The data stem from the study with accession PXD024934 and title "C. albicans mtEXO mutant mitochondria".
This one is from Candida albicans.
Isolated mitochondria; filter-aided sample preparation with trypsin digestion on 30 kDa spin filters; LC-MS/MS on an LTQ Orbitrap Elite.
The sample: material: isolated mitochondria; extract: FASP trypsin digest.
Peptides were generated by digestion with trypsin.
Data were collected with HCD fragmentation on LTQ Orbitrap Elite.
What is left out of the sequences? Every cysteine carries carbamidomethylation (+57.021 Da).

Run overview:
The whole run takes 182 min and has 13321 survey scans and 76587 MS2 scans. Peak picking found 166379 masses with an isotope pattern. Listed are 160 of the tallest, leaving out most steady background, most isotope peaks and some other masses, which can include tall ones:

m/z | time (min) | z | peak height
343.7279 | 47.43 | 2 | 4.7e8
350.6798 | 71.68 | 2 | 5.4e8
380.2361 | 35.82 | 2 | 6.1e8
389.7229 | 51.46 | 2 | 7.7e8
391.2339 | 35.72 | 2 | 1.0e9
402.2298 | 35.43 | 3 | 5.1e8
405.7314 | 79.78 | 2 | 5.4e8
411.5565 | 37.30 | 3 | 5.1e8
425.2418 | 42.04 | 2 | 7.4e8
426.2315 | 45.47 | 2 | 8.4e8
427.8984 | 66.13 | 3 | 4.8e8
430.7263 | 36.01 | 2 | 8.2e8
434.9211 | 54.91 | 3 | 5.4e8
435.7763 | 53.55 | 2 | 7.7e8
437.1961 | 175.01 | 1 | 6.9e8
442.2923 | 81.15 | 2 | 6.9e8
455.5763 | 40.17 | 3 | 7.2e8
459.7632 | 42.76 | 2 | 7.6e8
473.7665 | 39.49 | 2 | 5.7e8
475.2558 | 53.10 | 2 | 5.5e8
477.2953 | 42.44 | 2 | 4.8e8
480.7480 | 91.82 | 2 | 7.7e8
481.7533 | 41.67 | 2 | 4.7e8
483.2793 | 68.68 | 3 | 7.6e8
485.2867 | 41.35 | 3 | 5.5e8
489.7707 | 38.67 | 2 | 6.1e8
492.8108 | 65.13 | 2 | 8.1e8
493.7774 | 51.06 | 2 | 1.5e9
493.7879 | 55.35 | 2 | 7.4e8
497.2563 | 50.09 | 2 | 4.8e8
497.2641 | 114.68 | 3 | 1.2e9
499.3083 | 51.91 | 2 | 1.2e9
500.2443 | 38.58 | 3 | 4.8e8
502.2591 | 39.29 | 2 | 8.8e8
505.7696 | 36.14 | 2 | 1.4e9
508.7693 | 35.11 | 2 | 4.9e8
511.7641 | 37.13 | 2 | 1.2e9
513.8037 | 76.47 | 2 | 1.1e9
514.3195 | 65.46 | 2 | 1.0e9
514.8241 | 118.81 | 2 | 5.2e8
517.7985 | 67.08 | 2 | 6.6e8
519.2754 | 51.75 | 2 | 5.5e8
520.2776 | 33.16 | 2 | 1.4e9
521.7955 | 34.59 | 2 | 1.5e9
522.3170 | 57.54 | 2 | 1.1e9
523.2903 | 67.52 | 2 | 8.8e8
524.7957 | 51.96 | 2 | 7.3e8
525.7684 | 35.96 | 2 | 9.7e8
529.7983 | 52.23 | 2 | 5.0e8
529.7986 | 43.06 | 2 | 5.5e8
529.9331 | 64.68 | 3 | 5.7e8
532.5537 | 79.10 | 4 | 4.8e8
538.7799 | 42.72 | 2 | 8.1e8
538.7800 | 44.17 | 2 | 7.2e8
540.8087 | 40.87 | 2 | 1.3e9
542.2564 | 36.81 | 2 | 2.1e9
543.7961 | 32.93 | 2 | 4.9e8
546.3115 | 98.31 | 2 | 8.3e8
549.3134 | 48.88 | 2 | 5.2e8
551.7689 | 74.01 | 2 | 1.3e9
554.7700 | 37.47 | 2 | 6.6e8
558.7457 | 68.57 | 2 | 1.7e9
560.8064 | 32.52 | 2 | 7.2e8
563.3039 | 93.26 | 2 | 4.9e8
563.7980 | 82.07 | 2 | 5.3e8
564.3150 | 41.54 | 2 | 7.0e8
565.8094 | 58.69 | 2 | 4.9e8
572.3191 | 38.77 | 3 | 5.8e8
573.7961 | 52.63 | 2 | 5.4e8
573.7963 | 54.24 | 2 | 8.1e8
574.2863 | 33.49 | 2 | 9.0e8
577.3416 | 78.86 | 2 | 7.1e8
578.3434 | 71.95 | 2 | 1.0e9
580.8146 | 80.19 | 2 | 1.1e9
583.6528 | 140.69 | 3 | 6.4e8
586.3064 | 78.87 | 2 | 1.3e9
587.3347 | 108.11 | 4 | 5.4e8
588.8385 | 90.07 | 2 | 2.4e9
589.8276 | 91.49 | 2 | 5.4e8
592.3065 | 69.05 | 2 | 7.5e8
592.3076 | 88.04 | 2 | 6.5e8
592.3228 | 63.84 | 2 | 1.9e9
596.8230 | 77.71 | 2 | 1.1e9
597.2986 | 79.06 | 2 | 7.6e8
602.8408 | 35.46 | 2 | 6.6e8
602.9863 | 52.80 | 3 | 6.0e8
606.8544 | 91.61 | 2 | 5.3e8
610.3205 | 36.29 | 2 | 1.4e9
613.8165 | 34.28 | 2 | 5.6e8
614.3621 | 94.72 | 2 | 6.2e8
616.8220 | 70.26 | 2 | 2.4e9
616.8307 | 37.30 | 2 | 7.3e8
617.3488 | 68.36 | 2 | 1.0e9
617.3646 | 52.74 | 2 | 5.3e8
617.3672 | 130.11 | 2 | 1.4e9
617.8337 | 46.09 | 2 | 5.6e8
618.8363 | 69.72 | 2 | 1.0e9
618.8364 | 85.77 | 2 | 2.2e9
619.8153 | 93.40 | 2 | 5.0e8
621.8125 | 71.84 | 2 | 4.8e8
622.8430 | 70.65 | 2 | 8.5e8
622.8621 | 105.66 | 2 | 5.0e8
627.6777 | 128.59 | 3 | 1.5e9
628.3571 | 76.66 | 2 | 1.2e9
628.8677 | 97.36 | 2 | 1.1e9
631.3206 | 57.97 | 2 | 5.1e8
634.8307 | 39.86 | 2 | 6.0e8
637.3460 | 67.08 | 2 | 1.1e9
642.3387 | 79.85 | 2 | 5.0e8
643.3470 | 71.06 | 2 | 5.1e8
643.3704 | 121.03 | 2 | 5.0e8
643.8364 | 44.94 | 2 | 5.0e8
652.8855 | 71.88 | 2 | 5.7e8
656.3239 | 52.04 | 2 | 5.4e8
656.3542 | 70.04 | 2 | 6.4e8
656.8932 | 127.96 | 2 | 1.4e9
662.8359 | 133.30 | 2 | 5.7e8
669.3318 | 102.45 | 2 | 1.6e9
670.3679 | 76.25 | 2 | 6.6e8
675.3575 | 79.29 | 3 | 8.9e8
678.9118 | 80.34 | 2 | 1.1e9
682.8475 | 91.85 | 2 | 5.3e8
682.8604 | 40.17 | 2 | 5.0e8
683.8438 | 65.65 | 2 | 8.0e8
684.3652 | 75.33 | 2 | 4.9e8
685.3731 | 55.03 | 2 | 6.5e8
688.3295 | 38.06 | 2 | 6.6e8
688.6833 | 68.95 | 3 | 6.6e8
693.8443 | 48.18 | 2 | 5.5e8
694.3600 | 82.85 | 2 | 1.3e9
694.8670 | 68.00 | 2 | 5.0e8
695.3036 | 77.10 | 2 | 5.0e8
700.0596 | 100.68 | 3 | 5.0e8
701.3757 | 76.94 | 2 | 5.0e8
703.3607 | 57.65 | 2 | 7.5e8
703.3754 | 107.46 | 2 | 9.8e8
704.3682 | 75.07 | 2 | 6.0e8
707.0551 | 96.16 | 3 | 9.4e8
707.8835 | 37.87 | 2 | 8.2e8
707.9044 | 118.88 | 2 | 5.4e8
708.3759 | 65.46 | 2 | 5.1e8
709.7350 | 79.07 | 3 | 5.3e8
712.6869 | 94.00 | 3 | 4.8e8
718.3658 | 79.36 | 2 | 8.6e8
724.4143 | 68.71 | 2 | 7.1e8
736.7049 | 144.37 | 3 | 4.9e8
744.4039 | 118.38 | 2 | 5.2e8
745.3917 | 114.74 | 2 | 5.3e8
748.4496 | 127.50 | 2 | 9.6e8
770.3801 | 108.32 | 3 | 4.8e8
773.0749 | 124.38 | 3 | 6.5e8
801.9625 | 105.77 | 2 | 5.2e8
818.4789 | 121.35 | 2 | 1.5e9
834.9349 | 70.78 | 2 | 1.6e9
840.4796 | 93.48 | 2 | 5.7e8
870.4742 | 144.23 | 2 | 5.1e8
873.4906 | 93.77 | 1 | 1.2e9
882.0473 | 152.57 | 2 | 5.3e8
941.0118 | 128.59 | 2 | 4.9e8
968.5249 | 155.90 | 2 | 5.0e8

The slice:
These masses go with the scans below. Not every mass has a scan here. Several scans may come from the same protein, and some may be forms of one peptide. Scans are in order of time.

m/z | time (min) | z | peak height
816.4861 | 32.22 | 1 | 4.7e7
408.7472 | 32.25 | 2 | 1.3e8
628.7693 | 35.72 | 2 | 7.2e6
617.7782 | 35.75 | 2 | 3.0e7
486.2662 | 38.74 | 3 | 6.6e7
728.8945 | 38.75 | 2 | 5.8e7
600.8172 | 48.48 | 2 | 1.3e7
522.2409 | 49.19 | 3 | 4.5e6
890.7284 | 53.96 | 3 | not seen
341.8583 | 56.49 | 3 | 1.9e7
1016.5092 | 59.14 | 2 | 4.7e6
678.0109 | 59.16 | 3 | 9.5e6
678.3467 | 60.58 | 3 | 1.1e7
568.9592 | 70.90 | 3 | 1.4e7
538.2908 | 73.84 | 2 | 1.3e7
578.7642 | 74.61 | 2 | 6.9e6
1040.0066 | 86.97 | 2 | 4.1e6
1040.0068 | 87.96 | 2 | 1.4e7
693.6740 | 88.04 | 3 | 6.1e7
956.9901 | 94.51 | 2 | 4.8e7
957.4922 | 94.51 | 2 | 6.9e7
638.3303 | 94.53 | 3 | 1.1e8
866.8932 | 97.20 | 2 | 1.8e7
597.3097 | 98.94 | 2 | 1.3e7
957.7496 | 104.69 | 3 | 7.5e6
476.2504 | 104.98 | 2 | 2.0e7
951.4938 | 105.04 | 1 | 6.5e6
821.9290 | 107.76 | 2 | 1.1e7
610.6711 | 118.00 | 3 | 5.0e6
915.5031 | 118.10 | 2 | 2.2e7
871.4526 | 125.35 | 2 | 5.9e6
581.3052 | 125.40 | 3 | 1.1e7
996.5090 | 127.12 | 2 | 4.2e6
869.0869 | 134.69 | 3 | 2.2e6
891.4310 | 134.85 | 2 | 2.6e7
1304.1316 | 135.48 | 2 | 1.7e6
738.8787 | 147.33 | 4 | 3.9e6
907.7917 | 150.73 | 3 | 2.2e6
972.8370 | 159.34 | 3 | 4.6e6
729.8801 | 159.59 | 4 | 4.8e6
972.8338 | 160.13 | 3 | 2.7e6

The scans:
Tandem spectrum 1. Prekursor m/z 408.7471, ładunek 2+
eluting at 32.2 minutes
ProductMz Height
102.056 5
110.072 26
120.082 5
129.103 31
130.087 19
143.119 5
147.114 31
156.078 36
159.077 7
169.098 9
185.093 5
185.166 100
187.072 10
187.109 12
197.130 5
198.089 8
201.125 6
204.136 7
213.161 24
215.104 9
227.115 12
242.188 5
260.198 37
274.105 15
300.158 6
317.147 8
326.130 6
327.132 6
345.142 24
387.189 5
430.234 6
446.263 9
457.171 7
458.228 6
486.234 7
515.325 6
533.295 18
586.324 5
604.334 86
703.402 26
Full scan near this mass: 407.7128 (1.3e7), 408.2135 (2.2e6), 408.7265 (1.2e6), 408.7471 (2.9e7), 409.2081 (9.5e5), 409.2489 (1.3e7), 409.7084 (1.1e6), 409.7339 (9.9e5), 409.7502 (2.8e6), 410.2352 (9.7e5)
Explained peaks: y1 = 147.114, y2 = 260.198, y4 = 446.263, y5 = 533.295, y6 = 604.334, y7 = 703.402, b2 = 213.161, y1-H2O = 129.103, y1-NH3 = 130.087, y2-H2O = 242.188, y6-H2O = 586.324, a2 = 185.166, internal AS = 159.077, internal GE = 187.072, internal SGE = 274.105, internal GEL = 300.158, internal ASGE = 345.142, internal SGEL = 387.189, Imm-E = 102.056
Match: IVASGELK - confident
Protein: Peptidyl-prolyl cis-trans isomerase (cypB, A0A8H6F4I1)

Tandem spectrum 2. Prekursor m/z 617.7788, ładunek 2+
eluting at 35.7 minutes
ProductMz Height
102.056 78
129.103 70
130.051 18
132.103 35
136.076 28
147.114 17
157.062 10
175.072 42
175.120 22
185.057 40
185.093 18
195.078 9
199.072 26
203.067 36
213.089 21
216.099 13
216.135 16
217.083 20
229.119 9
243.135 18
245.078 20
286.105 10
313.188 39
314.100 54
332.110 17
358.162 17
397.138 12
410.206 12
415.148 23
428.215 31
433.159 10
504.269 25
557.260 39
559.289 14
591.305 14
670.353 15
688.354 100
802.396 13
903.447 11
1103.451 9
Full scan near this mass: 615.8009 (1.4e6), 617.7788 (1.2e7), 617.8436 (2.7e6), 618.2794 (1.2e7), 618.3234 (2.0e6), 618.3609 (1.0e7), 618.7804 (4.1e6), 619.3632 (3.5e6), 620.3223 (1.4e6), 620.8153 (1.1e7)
Explained peaks: y1 = 132.103, y4 = 504.269, y5 = 591.305, y6 = 688.354, y7 = 802.396, y8 = 903.447, b2 = 203.067, b3 = 332.110, b4 = 433.159, b10 = 1103.451, y2-H2O = 243.135, y3-H2O = 358.162, b2-H2O = 185.057, b3-H2O = 314.100, b4-H2O = 415.148, a2 = 175.072, internal PS = 185.093, internal SE-H2O = 199.072, internal TN = 216.099, internal SK = 216.135, internal SE = 217.083, internal DE = 245.078, internal PSK = 313.188, internal PSKD = 428.215, internal PSKDE = 557.260, Imm-E = 102.056
Match: DSETNPSKDEL - confident
Protein: Peptidyl-prolyl cis-trans isomerase (cypB, A0A8H6F4I1)

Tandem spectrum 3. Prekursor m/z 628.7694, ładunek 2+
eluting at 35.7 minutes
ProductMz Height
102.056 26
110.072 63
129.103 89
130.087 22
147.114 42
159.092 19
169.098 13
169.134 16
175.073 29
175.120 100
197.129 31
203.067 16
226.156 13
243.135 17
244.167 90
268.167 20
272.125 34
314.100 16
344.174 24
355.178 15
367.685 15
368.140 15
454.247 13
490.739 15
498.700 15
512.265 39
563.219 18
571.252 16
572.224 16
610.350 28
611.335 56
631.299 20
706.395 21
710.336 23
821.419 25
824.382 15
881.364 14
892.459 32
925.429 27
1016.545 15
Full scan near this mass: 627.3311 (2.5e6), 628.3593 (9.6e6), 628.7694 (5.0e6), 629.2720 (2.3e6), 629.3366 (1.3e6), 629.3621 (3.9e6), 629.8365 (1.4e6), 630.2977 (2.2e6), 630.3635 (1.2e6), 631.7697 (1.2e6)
Explained peaks: -
Match: none found

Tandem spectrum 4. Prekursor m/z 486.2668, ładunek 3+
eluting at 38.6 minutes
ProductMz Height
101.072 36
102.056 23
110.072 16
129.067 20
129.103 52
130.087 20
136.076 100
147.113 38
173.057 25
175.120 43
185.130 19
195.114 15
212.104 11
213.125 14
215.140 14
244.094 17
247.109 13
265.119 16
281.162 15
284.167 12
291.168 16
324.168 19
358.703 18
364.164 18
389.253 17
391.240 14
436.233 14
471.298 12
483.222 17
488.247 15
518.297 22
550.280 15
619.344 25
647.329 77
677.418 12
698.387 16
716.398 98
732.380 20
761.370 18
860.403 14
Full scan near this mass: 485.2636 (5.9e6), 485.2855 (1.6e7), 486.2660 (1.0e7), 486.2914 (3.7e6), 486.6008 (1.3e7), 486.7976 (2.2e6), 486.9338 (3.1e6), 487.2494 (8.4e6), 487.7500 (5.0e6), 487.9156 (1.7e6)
Explained peaks: y1 = 175.120, y3 = 389.253, y4 = 518.297, y5 = 619.344, y6 = 716.398, y6^2 = 358.703, y6-H2O = 698.387, b4-NH3 = 483.222, a1 = 101.072, Imm-E = 102.056
Match: QKNELQPTEITR - fairly confident
Protein: Large ribosomal subunit protein mL38 (CAALFM_C203560CA, Q5AHD3)

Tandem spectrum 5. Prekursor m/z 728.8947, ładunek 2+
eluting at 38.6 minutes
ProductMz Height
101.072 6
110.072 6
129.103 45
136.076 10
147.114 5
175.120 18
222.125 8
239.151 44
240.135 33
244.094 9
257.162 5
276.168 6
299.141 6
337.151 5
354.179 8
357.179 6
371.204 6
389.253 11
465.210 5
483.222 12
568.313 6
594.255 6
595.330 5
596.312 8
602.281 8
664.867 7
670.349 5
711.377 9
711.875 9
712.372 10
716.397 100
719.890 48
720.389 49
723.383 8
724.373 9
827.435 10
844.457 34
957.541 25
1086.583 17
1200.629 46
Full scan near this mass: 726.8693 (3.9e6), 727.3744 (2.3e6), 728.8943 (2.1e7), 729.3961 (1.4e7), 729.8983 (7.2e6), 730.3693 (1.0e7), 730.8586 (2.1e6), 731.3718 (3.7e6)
Same neutral mass as scan 4, in a different charge state and at about the same time. Shared peaks include that scan's y1, y3 and y6.
Explained peaks: y1 = 175.120, y2 = 276.168, y3 = 389.253, y6 = 716.397, y7 = 844.457, y8 = 957.541, y9 = 1086.583, y10 = 1200.629, y11^2 = 664.867, b2 = 257.162, b3 = 371.204, y7-NH3 = 827.435, b2-H2O = 239.151, b2-NH3 = 240.135, b3-NH3 = 354.179, b4-NH3 = 483.222, b5-NH3 = 596.312, b6-H2O = 723.383, b6-NH3 = 724.373, a1 = 101.072, p-H2O^2 = 719.890, p-NH3^2 = 720.389, internal NE = 244.094, internal NEL = 357.179
Match: QKNELQPTEITR - confident
Protein: Large ribosomal subunit protein mL38 (CAALFM_C203560CA, Q5AHD3)

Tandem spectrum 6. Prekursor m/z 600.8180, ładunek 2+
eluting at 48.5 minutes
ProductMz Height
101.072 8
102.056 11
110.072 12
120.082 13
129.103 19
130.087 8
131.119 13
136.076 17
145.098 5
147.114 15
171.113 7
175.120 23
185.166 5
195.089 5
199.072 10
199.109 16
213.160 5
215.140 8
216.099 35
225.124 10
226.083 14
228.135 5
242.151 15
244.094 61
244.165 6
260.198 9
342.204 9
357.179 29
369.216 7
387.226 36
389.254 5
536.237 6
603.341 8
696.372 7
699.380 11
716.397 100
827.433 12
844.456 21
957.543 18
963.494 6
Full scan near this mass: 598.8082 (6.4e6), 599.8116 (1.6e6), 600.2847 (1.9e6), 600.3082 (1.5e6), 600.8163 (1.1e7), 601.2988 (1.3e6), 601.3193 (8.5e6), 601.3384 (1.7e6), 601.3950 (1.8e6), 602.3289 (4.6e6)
Relative to scan 5, this peptide measures about 256.15 Da lighter. Recurring here: scan 5's y1, y3, y6, y7 and y8.
Explained peaks: y1 = 175.120, y3 = 389.254, y6 = 716.397, y7 = 844.456, y8 = 957.543, b2 = 244.094, b3 = 357.179, y7-NH3 = 827.433, b2-H2O = 226.083, a2 = 216.099, internal PT-CO = 171.113, internal PT = 199.109, internal IT = 215.140, internal LQ = 242.151, Imm-Q = 101.072, Imm-E = 102.056
Match: NELQPTEITR - confident
Protein: Large ribosomal subunit protein mL38 (CAALFM_C203560CA, Q5AHD3)

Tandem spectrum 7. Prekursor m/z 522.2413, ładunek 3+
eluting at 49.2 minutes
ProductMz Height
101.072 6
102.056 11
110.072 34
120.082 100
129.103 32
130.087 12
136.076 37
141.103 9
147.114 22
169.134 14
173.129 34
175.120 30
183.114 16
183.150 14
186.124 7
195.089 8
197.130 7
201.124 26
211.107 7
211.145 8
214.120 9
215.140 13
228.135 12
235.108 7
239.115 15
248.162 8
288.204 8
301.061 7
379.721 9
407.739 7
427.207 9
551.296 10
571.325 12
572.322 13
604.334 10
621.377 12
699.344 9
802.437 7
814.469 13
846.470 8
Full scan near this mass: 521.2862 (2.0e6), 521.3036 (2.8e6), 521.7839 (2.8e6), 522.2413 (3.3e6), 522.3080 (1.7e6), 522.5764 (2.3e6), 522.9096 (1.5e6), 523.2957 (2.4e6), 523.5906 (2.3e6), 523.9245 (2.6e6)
Explained peaks: -
Match: unassigned

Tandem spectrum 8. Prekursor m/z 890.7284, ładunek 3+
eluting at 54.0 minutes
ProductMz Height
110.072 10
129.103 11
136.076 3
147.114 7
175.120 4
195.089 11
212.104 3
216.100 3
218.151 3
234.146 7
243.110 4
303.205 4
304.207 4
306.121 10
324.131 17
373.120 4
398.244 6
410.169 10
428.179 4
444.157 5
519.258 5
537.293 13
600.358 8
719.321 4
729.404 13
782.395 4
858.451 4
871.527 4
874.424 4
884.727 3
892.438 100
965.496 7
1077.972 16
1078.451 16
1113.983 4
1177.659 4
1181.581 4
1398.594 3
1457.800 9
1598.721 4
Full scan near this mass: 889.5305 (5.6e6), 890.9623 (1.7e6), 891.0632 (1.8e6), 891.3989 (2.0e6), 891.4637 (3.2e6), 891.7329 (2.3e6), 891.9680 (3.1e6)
Explained peaks: y1 = 147.114, y2 = 234.146, y13 = 1398.594, y15 = 1598.721, y20^2 = 1077.972, y1-H2O = 129.103, y7-NH3 = 719.321, b2-H2O = 212.104, b4-NH3 = 428.179, p-H2O^3 = 884.727
Match: QTNTAPCDAISLSGCKDDQTSADSK - tentative
Protein: Metacaspase-1 (MCA1, Q5ANA8), if the peptide is right

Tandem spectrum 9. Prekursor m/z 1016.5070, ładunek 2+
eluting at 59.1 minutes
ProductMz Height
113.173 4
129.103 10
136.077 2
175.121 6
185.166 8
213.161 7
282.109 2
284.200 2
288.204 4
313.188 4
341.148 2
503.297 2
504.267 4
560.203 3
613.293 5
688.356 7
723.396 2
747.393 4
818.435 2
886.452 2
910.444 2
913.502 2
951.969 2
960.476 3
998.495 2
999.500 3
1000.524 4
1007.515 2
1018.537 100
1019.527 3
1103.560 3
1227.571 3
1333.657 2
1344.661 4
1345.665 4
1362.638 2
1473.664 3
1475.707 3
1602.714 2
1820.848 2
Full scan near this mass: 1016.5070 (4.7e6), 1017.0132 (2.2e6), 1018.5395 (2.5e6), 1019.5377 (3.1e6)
Against scan 2, this peptide measures about 797.46 Da heavier. Shared peaks include that scan's y4 and y6. Shifted by that mass: that scan's b2 to 1000.524 (b10 here).
Explained peaks: y4 = 504.267, y6 = 688.356, y12 = 1362.638, y13 = 1475.707, y17^2 = 910.444, b2 = 213.161, b3 = 284.200, b9 = 913.502, b10 = 1000.524, b13 = 1344.661, b17^2 = 886.452, a2 = 185.166, p-H2O^2 = 1007.515, internal PSK = 313.188, b13+i = 1345.665
Match: IVASGELKDSETNPSKDEL - fairly confident
Protein: Peptidyl-prolyl cis-trans isomerase (cypB, A0A8H6F4I1)

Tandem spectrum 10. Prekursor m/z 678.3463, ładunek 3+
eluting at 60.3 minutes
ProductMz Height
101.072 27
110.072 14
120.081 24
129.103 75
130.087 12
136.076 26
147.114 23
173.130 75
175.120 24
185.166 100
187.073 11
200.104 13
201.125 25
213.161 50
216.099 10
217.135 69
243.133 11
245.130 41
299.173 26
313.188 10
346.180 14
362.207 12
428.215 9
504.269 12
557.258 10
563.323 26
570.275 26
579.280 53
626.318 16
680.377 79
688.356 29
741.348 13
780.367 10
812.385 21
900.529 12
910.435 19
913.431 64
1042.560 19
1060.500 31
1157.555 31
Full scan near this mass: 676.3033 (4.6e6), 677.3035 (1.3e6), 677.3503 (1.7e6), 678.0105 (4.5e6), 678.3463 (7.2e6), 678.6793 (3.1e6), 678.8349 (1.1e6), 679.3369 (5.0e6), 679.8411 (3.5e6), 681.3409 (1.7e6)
Explained peaks: y4 = 504.269, y6 = 688.356, y17^2 = 910.435, b2 = 213.161, y2-H2O = 243.133, a2 = 185.166
Match: IVASGELKDSETNPSKDEL isolated at M+1 - tentative
Protein: Peptidyl-prolyl cis-trans isomerase (cypB, A0A8H6F4I1), if the peptide is right

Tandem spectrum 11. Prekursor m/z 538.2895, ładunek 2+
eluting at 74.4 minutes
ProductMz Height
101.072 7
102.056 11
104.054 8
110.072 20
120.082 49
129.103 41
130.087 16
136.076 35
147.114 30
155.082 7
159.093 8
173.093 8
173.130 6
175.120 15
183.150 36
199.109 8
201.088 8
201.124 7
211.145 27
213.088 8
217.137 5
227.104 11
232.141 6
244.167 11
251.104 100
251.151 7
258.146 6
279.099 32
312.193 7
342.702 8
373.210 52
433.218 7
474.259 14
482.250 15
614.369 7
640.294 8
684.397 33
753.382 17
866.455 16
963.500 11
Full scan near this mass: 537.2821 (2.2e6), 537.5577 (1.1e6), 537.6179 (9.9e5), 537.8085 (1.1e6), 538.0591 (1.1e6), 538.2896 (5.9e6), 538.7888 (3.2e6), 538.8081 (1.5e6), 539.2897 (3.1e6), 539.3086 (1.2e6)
Explained peaks: y1 = 147.114, y3 = 373.210, y4 = 474.259, y6 = 684.397, y6^2 = 342.702, b2 = 279.099, y1-H2O = 129.103, y1-NH3 = 130.087, y2-H2O = 258.146, a2 = 251.104, internal LP-CO = 183.150, internal TP = 199.109, internal LP = 211.145, internal PE = 227.104, internal PLT = 312.193, Imm-E = 102.056, Imm-Y = 136.076
Match: DYLPLTPEK - confident
Protein: Large ribosomal subunit protein mL38 (CAALFM_C203560CA, Q5AHD3)

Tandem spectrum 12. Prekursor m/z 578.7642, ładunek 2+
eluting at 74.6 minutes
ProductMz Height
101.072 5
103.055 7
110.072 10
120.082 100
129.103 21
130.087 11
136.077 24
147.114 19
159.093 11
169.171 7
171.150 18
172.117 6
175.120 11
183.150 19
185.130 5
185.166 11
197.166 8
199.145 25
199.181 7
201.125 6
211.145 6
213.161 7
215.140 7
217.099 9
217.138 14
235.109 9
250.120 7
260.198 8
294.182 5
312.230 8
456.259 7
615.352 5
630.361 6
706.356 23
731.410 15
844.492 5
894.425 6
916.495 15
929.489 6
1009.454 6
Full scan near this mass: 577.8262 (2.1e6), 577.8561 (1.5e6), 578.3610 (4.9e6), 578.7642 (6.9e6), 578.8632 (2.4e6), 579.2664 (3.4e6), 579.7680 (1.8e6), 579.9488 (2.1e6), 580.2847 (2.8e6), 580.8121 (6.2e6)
Explained peaks: y1 = 147.114, y2 = 260.198, y7 = 894.425, y8 = 1009.454, y1-H2O = 129.103, y1-NH3 = 130.087, a2 = 235.109, Imm-F = 120.082
Match: FDDENFELK - confident
Protein: Peptidyl-prolyl cis-trans isomerase (cypB, A0A8H6F4I1)
Probably co-isolated: VVLITGAGAGLGK/2 at m/z 578.36, with b2 = 199.145, b3 = 312.230, y8 = 630.361, y9 = 731.410, y10 = 844.492

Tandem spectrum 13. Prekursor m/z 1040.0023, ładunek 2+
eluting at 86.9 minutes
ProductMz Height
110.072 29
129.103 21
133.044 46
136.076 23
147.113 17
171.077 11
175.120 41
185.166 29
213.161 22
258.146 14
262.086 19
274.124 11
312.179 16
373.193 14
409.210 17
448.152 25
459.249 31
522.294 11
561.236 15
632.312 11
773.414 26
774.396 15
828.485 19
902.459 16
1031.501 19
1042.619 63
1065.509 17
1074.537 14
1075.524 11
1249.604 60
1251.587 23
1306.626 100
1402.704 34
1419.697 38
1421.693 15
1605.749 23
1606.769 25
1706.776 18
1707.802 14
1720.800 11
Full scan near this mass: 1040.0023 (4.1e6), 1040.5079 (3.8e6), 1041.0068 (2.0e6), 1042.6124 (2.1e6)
Explained peaks: y1 = 175.120, y2 = 312.179, y3 = 459.249, y6 = 773.414, y7 = 902.459, y8 = 1065.509, y10 = 1249.604, y11 = 1306.626, y12 = 1419.697, b2 = 213.161, b3 = 373.193, a2 = 185.166, p-NH3^2 = 1031.501, internal CT = 262.086, internal LC = 274.124, internal CTGE = 448.152, Imm-H = 110.072, Imm-C(cam) = 133.044, Imm-Y = 136.076
Match: VLCTGELGPSYENTVFHR - confident
Protein: Peptidyl-prolyl cis-trans isomerase (cypB, A0A8H6F4I1)

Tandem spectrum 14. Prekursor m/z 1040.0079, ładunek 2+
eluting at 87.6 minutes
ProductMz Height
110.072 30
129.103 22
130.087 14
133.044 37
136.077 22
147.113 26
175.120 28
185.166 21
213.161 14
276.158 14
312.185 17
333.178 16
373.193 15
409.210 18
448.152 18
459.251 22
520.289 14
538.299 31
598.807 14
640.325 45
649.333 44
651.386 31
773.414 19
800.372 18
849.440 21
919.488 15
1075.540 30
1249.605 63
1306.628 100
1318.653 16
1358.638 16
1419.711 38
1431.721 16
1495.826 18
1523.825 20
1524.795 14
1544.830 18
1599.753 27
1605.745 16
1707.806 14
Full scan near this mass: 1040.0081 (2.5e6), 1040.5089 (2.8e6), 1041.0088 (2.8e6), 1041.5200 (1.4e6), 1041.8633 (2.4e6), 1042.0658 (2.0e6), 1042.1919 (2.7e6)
The same precursor as scan 13. Shared peaks include that scan's b2, b3, y1, y3, y6, y10, y11 and y12.
Explained peaks: y1 = 175.120, y3 = 459.251, y6 = 773.414, y10 = 1249.605, y11 = 1306.628, y12 = 1419.711, b2 = 213.161, b3 = 373.193, a2 = 185.166, internal CTGE = 448.152, Imm-H = 110.072, Imm-C(cam) = 133.044, Imm-Y = 136.077
Match: VLCTGELGPSYENTVFHR - confident
Protein: Peptidyl-prolyl cis-trans isomerase (cypB, A0A8H6F4I1)

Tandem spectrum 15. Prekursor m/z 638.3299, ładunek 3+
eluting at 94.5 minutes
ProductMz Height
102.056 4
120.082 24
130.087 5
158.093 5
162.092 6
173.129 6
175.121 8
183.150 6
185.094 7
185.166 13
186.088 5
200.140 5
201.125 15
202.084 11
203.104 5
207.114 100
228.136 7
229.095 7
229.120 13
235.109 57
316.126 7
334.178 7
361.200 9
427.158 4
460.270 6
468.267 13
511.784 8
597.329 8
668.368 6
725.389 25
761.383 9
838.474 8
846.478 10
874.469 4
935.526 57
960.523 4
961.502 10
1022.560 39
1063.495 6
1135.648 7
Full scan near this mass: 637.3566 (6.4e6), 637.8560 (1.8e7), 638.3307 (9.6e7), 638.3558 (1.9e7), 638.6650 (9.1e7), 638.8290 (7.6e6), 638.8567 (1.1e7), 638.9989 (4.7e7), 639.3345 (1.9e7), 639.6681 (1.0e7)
Explained peaks: y1 = 175.121, y2 = 361.200, y3 = 460.270, y4 = 597.329, y5 = 668.368, y6 = 725.389, y7 = 838.474, y8 = 935.526, y8^2 = 468.267, y9 = 1022.560, y9^2 = 511.784, y10 = 1135.648, b2 = 235.109, b3 = 334.178, y1-NH3 = 158.093, a2 = 207.114, internal LS-CO = 173.129, internal SP = 185.094, internal NL-CO = 200.140, internal LS = 201.125, internal SN = 202.084, internal NL = 228.136, internal NN = 229.095, internal VE = 229.120, internal SNN = 316.126, Imm-E = 102.056, Imm-F = 120.082
Match: SFVESNNLSPIGAHVWR - confident
Protein: Large ribosomal subunit protein mL38 (CAALFM_C203560CA, Q5AHD3)

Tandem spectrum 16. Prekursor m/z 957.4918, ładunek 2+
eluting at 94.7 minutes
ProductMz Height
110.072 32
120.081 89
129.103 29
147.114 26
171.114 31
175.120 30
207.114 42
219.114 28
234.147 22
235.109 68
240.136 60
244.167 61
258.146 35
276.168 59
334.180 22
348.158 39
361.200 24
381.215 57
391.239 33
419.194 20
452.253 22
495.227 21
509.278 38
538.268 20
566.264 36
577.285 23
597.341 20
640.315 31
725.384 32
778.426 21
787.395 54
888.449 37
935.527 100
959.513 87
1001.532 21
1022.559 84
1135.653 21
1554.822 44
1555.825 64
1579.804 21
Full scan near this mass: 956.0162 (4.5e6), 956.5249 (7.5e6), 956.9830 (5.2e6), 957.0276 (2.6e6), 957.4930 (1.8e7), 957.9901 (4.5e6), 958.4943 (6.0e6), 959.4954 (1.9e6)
Explained peaks: y1 = 175.120, y2 = 361.200, y6 = 725.384, y8 = 935.527, y9 = 1022.559, y10 = 1135.653, y14 = 1579.804, b2 = 235.109, b3 = 334.180, a2 = 207.114, Imm-H = 110.072, Imm-F = 120.081
Match: SFVESNNLSPIGAHVWR isolated at M+1 - confident
Protein: Large ribosomal subunit protein mL38 (CAALFM_C203560CA, Q5AHD3)

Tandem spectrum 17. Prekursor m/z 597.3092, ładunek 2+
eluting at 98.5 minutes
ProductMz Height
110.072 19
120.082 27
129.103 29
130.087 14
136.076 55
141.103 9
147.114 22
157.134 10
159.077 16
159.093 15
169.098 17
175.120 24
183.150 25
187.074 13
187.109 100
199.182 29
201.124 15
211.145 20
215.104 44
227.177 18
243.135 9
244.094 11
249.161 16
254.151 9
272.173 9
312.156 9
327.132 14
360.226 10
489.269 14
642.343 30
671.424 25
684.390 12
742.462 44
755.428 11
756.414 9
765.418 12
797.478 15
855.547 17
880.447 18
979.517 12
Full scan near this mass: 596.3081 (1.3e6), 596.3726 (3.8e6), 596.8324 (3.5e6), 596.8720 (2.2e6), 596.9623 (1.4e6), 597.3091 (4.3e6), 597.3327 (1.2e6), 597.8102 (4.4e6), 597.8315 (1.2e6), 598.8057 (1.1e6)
Explained peaks: y1 = 147.114, y3 = 360.226, y4 = 489.269, y6 = 765.418, y7 = 880.447, y8 = 979.517, b2 = 215.104, y1-H2O = 129.103, y1-NH3 = 130.087, a2 = 187.109, Imm-Y = 136.076
Match: DVVDYIENVK - confident
Protein: Peptidyl-prolyl cis-trans isomerase (cypB, A0A8H6F4I1)

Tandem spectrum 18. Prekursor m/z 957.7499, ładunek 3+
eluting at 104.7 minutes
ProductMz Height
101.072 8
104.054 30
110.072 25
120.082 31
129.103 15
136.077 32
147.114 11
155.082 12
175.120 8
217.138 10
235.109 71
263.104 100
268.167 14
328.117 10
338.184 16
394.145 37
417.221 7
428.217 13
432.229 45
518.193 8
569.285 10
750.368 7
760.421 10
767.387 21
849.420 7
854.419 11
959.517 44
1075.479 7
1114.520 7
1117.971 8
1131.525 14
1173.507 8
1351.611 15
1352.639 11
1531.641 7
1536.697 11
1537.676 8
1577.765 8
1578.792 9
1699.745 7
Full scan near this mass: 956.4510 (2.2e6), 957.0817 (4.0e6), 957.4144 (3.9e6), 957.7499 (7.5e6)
Explained peaks: y1 = 147.114, y4 = 432.229, y5 = 569.285, y7 = 767.387, y8 = 854.419, y11 = 1131.525, y13 = 1351.611, y15 = 1536.697, y16 = 1699.745, y21^2 = 1117.971, b2 = 263.104, b3 = 394.145, y1-H2O = 129.103, y7-NH3 = 750.368, y22-NH3^2 = 1173.507, a2 = 235.109, Imm-Q = 101.072, Imm-M = 104.054, Imm-H = 110.072, Imm-F = 120.082, Imm-Y = 136.077
Match: DFMIQSGDFEYGQGYGGYSPTHNNGK isolated at M+2 - fairly confident
Protein: Peptidyl-prolyl cis-trans isomerase (cypB, A0A8H6F4I1)

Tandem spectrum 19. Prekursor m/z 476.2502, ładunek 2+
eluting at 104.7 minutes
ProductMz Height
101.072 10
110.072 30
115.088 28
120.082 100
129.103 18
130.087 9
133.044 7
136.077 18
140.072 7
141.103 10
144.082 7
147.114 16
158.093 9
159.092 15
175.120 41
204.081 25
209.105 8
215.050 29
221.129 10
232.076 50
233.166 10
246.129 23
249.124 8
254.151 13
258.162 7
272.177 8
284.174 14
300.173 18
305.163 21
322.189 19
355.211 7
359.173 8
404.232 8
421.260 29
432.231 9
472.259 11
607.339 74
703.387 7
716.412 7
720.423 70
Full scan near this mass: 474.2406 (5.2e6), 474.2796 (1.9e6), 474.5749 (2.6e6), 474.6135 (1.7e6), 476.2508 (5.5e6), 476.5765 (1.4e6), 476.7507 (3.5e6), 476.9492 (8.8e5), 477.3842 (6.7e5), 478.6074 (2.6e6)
Explained peaks: y1 = 175.120, y2 = 322.189, y3 = 421.260, y4 = 607.339, y5 = 720.423, b2 = 232.076, y1-NH3 = 158.093, y2-NH3 = 305.163, y3-NH3 = 404.232, a2 = 204.081, internal LW-CO = 272.177, internal LW = 300.173, Imm-F = 120.082, Imm-C(cam) = 133.044, Imm-W = 159.092
Match: ACLWVFR - confident
Protein: Large ribosomal subunit protein mL38 (CAALFM_C203560CA, Q5AHD3)

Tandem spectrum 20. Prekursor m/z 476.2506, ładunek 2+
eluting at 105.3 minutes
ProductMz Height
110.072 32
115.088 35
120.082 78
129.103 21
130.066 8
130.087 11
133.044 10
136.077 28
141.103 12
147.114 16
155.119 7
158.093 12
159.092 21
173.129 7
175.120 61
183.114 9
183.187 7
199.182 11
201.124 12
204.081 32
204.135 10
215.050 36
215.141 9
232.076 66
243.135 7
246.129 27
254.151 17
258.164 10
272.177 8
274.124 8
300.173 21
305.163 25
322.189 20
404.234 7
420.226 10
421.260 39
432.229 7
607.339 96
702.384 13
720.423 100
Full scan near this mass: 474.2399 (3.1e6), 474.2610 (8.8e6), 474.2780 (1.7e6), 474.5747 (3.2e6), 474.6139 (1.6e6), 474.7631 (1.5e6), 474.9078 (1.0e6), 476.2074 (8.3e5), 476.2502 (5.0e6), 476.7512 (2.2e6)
Same precursor as scan 19. Shared peaks include that scan's b2, y1, y2, y3, y4 and y5.
Explained peaks: y1 = 175.120, y2 = 322.189, y3 = 421.260, y4 = 607.339, y5 = 720.423, b2 = 232.076, y1-NH3 = 158.093, y2-NH3 = 305.163, y3-NH3 = 404.234, a2 = 204.081, internal CL-CO = 246.129, internal LW-CO = 272.177, internal CL = 274.124, internal LW = 300.173, Imm-F = 120.082, Imm-C(cam) = 133.044, Imm-W = 159.092
Match: ACLWVFR - confident
Protein: Large ribosomal subunit protein mL38 (CAALFM_C203560CA, Q5AHD3)

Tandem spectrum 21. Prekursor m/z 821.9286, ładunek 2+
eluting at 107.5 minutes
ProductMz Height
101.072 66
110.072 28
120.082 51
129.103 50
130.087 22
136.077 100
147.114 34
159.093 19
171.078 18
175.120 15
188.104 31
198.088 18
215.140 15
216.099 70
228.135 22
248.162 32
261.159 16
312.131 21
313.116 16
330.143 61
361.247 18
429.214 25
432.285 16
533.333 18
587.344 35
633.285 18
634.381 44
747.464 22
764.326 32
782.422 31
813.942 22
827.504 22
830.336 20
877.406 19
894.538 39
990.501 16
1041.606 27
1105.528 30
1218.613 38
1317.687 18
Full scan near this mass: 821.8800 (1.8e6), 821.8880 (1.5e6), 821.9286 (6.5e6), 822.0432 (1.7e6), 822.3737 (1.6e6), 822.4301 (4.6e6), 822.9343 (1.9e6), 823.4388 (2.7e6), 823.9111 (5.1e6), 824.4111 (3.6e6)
Explained peaks: y1 = 147.114, y2 = 248.162, y3 = 361.247, y4 = 432.285, y5 = 533.333, y6 = 634.381, y7 = 747.464, y8 = 894.538, y9 = 1041.606, b2 = 216.099, b3 = 330.143, y1-H2O = 129.103, y1-NH3 = 130.087, b2-H2O = 198.088, b3-H2O = 312.131, b3-NH3 = 313.116, a2 = 188.104, internal IT = 215.140, Imm-Q = 101.072, Imm-F = 120.082
Match: NTNGSQFFITTALTK - confident
Protein: Peptidyl-prolyl cis-trans isomerase (cypB, A0A8H6F4I1)

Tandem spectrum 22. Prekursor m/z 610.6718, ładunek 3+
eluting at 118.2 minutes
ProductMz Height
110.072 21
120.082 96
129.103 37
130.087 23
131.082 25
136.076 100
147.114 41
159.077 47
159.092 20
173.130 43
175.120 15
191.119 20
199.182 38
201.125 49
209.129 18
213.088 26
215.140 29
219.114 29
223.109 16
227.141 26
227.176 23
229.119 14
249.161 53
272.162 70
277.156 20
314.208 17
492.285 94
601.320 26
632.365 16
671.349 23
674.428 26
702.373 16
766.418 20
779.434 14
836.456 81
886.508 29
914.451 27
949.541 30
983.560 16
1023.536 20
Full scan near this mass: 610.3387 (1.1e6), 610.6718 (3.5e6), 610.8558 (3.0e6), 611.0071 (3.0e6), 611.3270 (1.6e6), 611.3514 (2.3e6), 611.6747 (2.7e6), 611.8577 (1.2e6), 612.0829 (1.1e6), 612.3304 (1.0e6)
Explained peaks: y1 = 147.114, y5 = 601.320, y6 = 702.373, y8 = 914.451, b2 = 277.156, y1-H2O = 129.103, y1-NH3 = 130.087, a2 = 249.161, internal TVL = 314.208, Imm-Y = 136.076
Match: LYTVLLVNPDTPDLEK - fairly confident
Protein: Large ribosomal subunit protein mL38 (CAALFM_C203560CA, Q5AHD3)
Probably co-isolated: SALLGFAETLAK/2 at m/z 610.85, with b2 = 159.077, b3 = 272.162, y6 = 632.365, y7 = 779.434, y8 = 836.456, y9 = 949.541

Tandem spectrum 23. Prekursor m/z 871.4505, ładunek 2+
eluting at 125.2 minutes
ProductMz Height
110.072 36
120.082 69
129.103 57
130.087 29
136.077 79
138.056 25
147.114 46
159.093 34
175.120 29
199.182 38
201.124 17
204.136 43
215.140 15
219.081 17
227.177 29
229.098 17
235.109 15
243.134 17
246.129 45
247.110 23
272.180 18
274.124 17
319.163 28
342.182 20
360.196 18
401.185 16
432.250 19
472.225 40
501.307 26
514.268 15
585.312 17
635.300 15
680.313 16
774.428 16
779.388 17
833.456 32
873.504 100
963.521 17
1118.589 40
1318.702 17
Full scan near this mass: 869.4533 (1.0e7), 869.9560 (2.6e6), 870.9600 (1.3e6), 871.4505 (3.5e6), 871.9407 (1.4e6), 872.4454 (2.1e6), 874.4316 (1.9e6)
Explained peaks: y1 = 147.114, y2 = 204.136, y3 = 319.163, y4 = 432.250, y9 = 963.521, b4 = 472.225, b7 = 779.388, y1-H2O = 129.103, y1-NH3 = 130.087, a2 = 272.180, Imm-H = 110.072, Imm-F = 120.082, Imm-W = 159.093
Match: WLDGAHVVFGEVLDGK - fairly confident
Protein: Peptidyl-prolyl cis-trans isomerase (cypB, A0A8H6F4I1)

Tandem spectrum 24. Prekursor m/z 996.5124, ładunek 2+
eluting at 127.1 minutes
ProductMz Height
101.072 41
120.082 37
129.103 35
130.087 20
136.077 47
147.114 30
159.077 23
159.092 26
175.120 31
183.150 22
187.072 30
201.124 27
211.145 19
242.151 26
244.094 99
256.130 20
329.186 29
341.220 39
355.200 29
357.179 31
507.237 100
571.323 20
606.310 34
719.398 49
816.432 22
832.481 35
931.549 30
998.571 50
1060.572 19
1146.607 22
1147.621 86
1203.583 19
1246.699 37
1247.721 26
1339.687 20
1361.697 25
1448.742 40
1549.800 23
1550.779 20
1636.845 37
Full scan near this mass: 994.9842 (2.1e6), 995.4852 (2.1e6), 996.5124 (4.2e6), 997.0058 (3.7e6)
Explained peaks: y1 = 147.114, y6 = 571.323, y11 = 1146.607, b2 = 159.077, y1-H2O = 129.103, y1-NH3 = 130.087, Imm-Q = 101.072, Imm-F = 120.082
Match: SASEETIQELFSVGGNPVK - tentative; alternatively LQDIEMDIVDTVKESTR - doubtful
The fragments do not clearly separate these candidates.
Protein: RRM domain-containing protein (CAALFM_C305880CA, A0A1D8PKD0), if the peptide is right

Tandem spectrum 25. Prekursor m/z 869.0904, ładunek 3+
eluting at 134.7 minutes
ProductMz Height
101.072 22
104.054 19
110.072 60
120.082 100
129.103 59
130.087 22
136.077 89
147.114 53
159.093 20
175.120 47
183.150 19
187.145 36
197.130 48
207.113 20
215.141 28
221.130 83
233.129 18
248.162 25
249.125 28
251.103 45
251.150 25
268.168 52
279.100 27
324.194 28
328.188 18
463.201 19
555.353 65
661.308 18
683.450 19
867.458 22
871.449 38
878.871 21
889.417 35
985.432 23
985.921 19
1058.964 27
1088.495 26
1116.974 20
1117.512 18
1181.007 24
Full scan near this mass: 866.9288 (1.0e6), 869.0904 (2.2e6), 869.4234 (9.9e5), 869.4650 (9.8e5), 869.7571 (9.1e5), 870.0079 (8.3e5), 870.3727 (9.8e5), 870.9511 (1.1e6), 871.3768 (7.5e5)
Explained peaks: y1 = 147.114, y2 = 248.162, y7 = 889.417, b2 = 215.141, y1-H2O = 129.103, y1-NH3 = 130.087, b2-H2O = 197.130, b3-H2O = 268.168, a2 = 187.145, internal YS = 251.103, internal VLD = 328.188, Imm-M = 104.054, Imm-H = 110.072, Imm-F = 120.082, Imm-Y = 136.077
Match: LTALFDSCHSGSVLDLPYMYSTK - tentative
Protein: Metacaspase-1 (MCA1, Q5ANA8), if the peptide is right

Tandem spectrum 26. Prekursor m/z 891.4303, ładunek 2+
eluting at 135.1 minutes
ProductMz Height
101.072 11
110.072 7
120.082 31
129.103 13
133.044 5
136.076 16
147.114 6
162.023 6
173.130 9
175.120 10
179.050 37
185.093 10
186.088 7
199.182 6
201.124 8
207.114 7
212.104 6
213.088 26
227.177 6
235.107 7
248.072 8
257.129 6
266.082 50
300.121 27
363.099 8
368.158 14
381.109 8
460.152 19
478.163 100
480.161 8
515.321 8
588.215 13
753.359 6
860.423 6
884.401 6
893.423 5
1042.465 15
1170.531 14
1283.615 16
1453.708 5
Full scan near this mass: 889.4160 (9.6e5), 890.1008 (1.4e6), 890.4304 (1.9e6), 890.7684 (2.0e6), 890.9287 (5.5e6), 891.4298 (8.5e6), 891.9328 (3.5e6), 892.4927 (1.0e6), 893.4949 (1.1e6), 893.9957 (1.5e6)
Explained peaks: y1 = 175.120, y7 = 753.359, y8 = 884.401, y10 = 1042.465, y11 = 1170.531, y12 = 1283.615, b5-H2O = 368.158, Imm-Q = 101.072, Imm-Y = 136.076
Match: EAGAGLLQSAMAYATGDR - fairly confident; alternatively TVGQTIDYILAQPDSC isolated at M+1 - doubtful
The fragments do not clearly separate these candidates.
Protein: Metacaspase-1 (MCA1, Q5ANA8)

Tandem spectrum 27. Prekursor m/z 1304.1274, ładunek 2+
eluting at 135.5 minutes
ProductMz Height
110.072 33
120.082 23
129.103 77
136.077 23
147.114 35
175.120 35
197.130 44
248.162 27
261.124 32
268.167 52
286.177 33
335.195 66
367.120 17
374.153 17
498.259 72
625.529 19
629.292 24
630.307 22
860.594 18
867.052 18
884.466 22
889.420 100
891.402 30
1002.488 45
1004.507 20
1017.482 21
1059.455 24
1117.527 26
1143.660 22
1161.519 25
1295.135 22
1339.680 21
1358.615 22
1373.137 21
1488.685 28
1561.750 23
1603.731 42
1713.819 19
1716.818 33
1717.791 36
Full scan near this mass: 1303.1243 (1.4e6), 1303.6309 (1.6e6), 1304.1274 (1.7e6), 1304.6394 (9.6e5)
Explained peaks: y1 = 147.114, y2 = 248.162, y3 = 335.195, y4 = 498.259, y5 = 629.292, y7 = 889.420, y8 = 1002.488, y9 = 1117.527, b3 = 286.177, b15 = 1603.731, b16 = 1716.818, y1-H2O = 129.103, b2-H2O = 197.130, b3-H2O = 268.167, internal PY = 261.124, Imm-H = 110.072, Imm-F = 120.082, Imm-Y = 136.077
Match: LTALFDSCHSGSVLDLPYMYSTK isolated at M+2 - fairly confident
Protein: Metacaspase-1 (MCA1, Q5ANA8)

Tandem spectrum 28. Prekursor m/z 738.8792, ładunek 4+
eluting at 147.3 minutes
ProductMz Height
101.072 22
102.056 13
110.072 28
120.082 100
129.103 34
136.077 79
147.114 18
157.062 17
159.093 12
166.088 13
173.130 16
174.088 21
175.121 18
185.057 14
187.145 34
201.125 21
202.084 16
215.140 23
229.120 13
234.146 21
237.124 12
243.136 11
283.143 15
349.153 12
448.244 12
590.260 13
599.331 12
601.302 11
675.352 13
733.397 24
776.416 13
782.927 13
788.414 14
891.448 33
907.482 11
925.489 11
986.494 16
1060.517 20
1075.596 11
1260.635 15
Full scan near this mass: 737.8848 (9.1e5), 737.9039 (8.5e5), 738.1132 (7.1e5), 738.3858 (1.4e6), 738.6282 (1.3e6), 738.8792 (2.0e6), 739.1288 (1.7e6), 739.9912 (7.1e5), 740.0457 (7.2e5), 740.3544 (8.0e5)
Explained peaks: y1 = 147.114, y2 = 234.146, y4 = 448.244, y7 = 776.416, y8 = 891.448, b2 = 202.084, b3 = 349.153, y1-H2O = 129.103, b2-NH3 = 185.057, a2 = 174.088, internal SL-CO = 173.130, internal TL-CO = 187.145, internal SL = 201.125, internal TL = 215.140, internal ID = 229.120, Imm-H = 110.072, Imm-F = 120.082, Imm-Y = 136.077
Match: NSFSTTLHYALANVSLNNIDNTIDVSK isolated at M+1 - fairly confident
Protein: Large ribosomal subunit protein mL38 (CAALFM_C203560CA, Q5AHD3)

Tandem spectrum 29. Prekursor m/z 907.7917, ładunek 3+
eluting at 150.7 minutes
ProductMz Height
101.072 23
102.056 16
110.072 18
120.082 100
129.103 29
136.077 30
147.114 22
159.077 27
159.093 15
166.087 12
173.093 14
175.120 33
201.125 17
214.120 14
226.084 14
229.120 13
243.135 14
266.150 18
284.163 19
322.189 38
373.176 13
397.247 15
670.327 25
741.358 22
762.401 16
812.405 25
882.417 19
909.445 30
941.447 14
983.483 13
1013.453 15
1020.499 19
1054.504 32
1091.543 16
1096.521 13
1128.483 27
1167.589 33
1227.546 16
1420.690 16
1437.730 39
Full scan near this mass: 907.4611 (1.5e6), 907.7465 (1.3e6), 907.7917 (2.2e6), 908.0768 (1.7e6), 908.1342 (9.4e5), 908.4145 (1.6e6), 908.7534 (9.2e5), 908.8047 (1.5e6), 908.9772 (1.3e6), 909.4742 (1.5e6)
Explained peaks: y1 = 147.114, y7 = 762.401, y10 = 1096.521, y1-H2O = 129.103, y19-NH3^2 = 1054.504, Imm-Q = 101.072, Imm-E = 102.056, Imm-F = 120.082, Imm-Y = 136.077
Match: GPINDVNNVEQFLLANGYSSDNIVK isolated at M+1 - doubtful; alternatively GPINDVN[+0.9840]NVEQFLLANGYSSDNIVK - doubtful; alternatively GPIN[+0.9840]DVNNVEQFLLANGYSSDNIVK - doubtful; alternatively GPINDVNN[+0.9840]VEQFLLANGYSSDNIVK - doubtful
A deamidated peptide is hard to tell from a heavier isotope of the unmodified one.
Protein: Metacaspase-1 (MCA1, Q5ANA8), if the peptide is right

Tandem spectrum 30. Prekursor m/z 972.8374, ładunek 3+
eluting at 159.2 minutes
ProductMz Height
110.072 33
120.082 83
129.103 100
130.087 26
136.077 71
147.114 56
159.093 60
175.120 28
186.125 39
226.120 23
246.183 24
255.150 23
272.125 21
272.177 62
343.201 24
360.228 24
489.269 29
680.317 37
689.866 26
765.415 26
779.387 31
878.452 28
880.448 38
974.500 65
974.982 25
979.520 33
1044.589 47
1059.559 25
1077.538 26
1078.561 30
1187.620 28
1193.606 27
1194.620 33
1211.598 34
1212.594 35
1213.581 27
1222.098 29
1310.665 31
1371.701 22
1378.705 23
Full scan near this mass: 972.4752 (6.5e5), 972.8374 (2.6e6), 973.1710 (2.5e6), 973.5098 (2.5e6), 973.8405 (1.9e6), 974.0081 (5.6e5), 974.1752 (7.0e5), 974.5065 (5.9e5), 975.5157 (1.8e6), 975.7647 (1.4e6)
Relative to scan 17, this peptide measures about 1722.89 Da heavier. Recurring here: scan 17's y1, y3, y4, y6, y7 and y8.
Explained peaks: y1 = 147.114, y2 = 246.183, y3 = 360.228, y4 = 489.269, y6 = 765.415, y7 = 880.448, y8 = 979.520, y9 = 1078.561, y10 = 1193.606, y12 = 1378.705, y12^2 = 689.866, y21^2 = 1187.620, b6 = 680.317, b7 = 779.387, b8 = 878.452, b11 = 1211.598, b12 = 1310.665, y1-H2O = 129.103, y1-NH3 = 130.087, y3-NH3 = 343.201, a2 = 272.177, internal GK = 186.125, Imm-H = 110.072, Imm-F = 120.082, Imm-Y = 136.077, Imm-W = 159.093, b11+i = 1212.594
Match: WLDGAHVVFGEVLDGKDVVDYIENVK - confident
Protein: Peptidyl-prolyl cis-trans isomerase (cypB, A0A8H6F4I1)

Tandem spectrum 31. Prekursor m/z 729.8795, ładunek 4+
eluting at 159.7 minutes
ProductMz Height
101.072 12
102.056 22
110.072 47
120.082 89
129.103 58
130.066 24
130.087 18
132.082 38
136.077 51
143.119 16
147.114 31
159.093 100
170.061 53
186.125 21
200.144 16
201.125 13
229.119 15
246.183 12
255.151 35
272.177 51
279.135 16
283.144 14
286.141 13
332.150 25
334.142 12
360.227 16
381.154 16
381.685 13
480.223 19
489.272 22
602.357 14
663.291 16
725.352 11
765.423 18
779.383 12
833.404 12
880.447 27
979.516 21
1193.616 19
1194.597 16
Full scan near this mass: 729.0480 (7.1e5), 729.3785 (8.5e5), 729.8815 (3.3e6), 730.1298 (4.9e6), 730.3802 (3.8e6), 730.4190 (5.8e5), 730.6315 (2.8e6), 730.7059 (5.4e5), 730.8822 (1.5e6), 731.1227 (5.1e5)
The same neutral mass as scan 30, in a different charge state and at about the same time. Shared peaks include scan 30's y1, y2, y3, y4, y6, y7, y8 and y10.
Explained peaks: y1 = 147.114, y2 = 246.183, y3 = 360.227, y4 = 489.272, y5 = 602.357, y6 = 765.423, y7 = 880.447, y8 = 979.516, y10 = 1193.616, b7 = 779.383, y1-H2O = 129.103, y1-NH3 = 130.087, a2 = 272.177, internal GK = 186.125, internal LD-CO = 201.125, internal LD = 229.119, internal LDG = 286.141, internal FGE = 334.142, internal DGAH = 381.154, Imm-E = 102.056, Imm-H = 110.072, Imm-F = 120.082, Imm-Y = 136.077, Imm-W = 159.093
Match: WLDGAHVVFGEVLDGKDVVDYIENVK - fairly confident
Protein: Peptidyl-prolyl cis-trans isomerase (cypB, A0A8H6F4I1)

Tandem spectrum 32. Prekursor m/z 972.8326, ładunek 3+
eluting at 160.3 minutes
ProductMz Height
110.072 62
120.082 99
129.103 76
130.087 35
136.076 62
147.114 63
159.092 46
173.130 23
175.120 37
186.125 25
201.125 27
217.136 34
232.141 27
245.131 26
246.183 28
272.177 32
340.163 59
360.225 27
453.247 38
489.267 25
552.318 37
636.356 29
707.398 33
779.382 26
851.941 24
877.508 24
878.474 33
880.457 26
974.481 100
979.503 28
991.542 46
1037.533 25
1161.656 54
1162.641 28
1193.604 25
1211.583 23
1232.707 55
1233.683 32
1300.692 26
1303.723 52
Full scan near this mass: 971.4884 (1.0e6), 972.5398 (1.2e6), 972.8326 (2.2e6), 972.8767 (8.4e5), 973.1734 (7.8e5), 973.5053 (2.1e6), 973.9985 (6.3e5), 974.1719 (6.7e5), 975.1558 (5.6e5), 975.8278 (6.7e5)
The same neutral mass as scan 31, at another charge. Recurring here: that scan's b7, y1, y2, y3, y4, y7, y8 and y10.
Explained peaks: y1 = 147.114, y2 = 246.183, y3 = 360.225, y4 = 489.267, y7 = 880.457, y8 = 979.503, y10 = 1193.604, b7 = 779.382, b11 = 1211.583, y1-H2O = 129.103, y1-NH3 = 130.087, a2 = 272.177, Imm-H = 110.072, Imm-F = 120.082, Imm-Y = 136.076, Imm-W = 159.092
Match: WLDGAHVVFGEVLDGKDVVDYIENVK - fairly confident
Protein: Peptidyl-prolyl cis-trans isomerase (cypB, A0A8H6F4I1)

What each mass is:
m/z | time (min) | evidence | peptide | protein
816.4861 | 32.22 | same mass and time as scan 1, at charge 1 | IVASGELK | cypB
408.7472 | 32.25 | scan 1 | IVASGELK | cypB
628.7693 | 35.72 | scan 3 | unknown | -
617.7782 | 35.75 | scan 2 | DSETNPSKDEL | cypB
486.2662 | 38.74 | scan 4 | QKNELQPTEITR | Large ribosomal subunit protein mL38 (Q5AHD3)
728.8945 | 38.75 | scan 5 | QKNELQPTEITR | Large ribosomal subunit protein mL38 (Q5AHD3)
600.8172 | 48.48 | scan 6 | NELQPTEITR | Large ribosomal subunit protein mL38 (Q5AHD3)
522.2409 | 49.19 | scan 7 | unknown | -
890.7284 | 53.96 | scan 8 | QTNTAPCDAISLSGCKDDQTSADSK (uncertain) | MCA1, if the peptide is right
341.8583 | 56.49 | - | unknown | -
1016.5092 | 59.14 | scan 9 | IVASGELKDSETNPSKDEL | cypB
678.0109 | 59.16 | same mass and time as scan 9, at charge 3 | IVASGELKDSETNPSKDEL | cypB
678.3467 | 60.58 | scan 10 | IVASGELKDSETNPSKDEL isolated at M+1 (uncertain) | cypB, if the peptide is right
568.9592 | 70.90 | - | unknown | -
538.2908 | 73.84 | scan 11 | DYLPLTPEK | Large ribosomal subunit protein mL38 (Q5AHD3)
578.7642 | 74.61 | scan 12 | FDDENFELK | cypB
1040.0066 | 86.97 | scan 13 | VLCTGELGPSYENTVFHR | cypB
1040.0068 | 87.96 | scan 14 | VLCTGELGPSYENTVFHR | cypB
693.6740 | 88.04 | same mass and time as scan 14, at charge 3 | VLCTGELGPSYENTVFHR | cypB
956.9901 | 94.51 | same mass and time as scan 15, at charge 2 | SFVESNNLSPIGAHVWR | Large ribosomal subunit protein mL38 (Q5AHD3)
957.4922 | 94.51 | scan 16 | SFVESNNLSPIGAHVWR isolated at M+1 | Large ribosomal subunit protein mL38 (Q5AHD3)
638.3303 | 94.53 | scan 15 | SFVESNNLSPIGAHVWR | Large ribosomal subunit protein mL38 (Q5AHD3)
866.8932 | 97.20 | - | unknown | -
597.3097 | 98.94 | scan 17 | DVVDYIENVK | cypB
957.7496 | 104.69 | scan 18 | DFMIQSGDFEYGQGYGGYSPTHNNGK isolated at M+2 | cypB
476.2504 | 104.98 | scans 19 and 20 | ACLWVFR | Large ribosomal subunit protein mL38 (Q5AHD3)
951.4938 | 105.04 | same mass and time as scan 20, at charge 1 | ACLWVFR | Large ribosomal subunit protein mL38 (Q5AHD3)
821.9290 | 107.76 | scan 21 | NTNGSQFFITTALTK | cypB
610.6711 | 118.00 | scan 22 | LYTVLLVNPDTPDLEK | Large ribosomal subunit protein mL38 (Q5AHD3)
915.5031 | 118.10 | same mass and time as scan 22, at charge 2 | LYTVLLVNPDTPDLEK | Large ribosomal subunit protein mL38 (Q5AHD3)
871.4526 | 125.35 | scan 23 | WLDGAHVVFGEVLDGK | cypB
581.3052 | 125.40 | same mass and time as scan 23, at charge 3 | WLDGAHVVFGEVLDGK | cypB
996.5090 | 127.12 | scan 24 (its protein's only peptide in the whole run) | SASEETIQELFSVGGNPVK (uncertain) | RRM domain-containing protein (A0A1D8PKD0), if the peptide is right (rests on one peptide)
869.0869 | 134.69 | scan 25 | LTALFDSCHSGSVLDLPYMYSTK (uncertain) | MCA1, if the peptide is right
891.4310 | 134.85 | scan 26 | EAGAGLLQSAMAYATGDR | MCA1
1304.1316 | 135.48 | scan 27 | LTALFDSCHSGSVLDLPYMYSTK isolated at M+2 | MCA1
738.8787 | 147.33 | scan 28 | NSFSTTLHYALANVSLNNIDNTIDVSK isolated at M+1 | Large ribosomal subunit protein mL38 (Q5AHD3)
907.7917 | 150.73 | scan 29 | GPINDVNNVEQFLLANGYSSDNIVK isolated at M+1 (only a guess) | MCA1, if the peptide is right
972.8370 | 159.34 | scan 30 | WLDGAHVVFGEVLDGKDVVDYIENVK | cypB
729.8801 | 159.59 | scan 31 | WLDGAHVVFGEVLDGKDVVDYIENVK | cypB
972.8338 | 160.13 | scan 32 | WLDGAHVVFGEVLDGKDVVDYIENVK | cypB

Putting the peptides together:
- Scans 1, 2, 9, 12, 13, 14, 17, 18, 21, 23, 30, 31 and 32: 10 peptides of Peptidyl-prolyl cis-trans isomerase (cypB, A0A8H6F4I1). These scans cover residues 88-105, 109-143, 158-198 and 211-229 of its 229 residues. Scan 10 may belong here too.
- Scans 4, 5, 6, 11, 15, 16, 19, 20, 22 and 28: 7 peptides of Large ribosomal subunit protein mL38 (CAALFM_C203560CA, Q5AHD3). These scans cover residues 236-278, 290-298, 305-323 and 330-346 of its 378 residues.
- Scans 26 and 27: 2 peptides of Metacaspase-1 (MCA1, Q5ANA8). These scans cover residues 285-307 and 318-335 of its 448 residues. Scans 8, 25 and 29 may belong here too.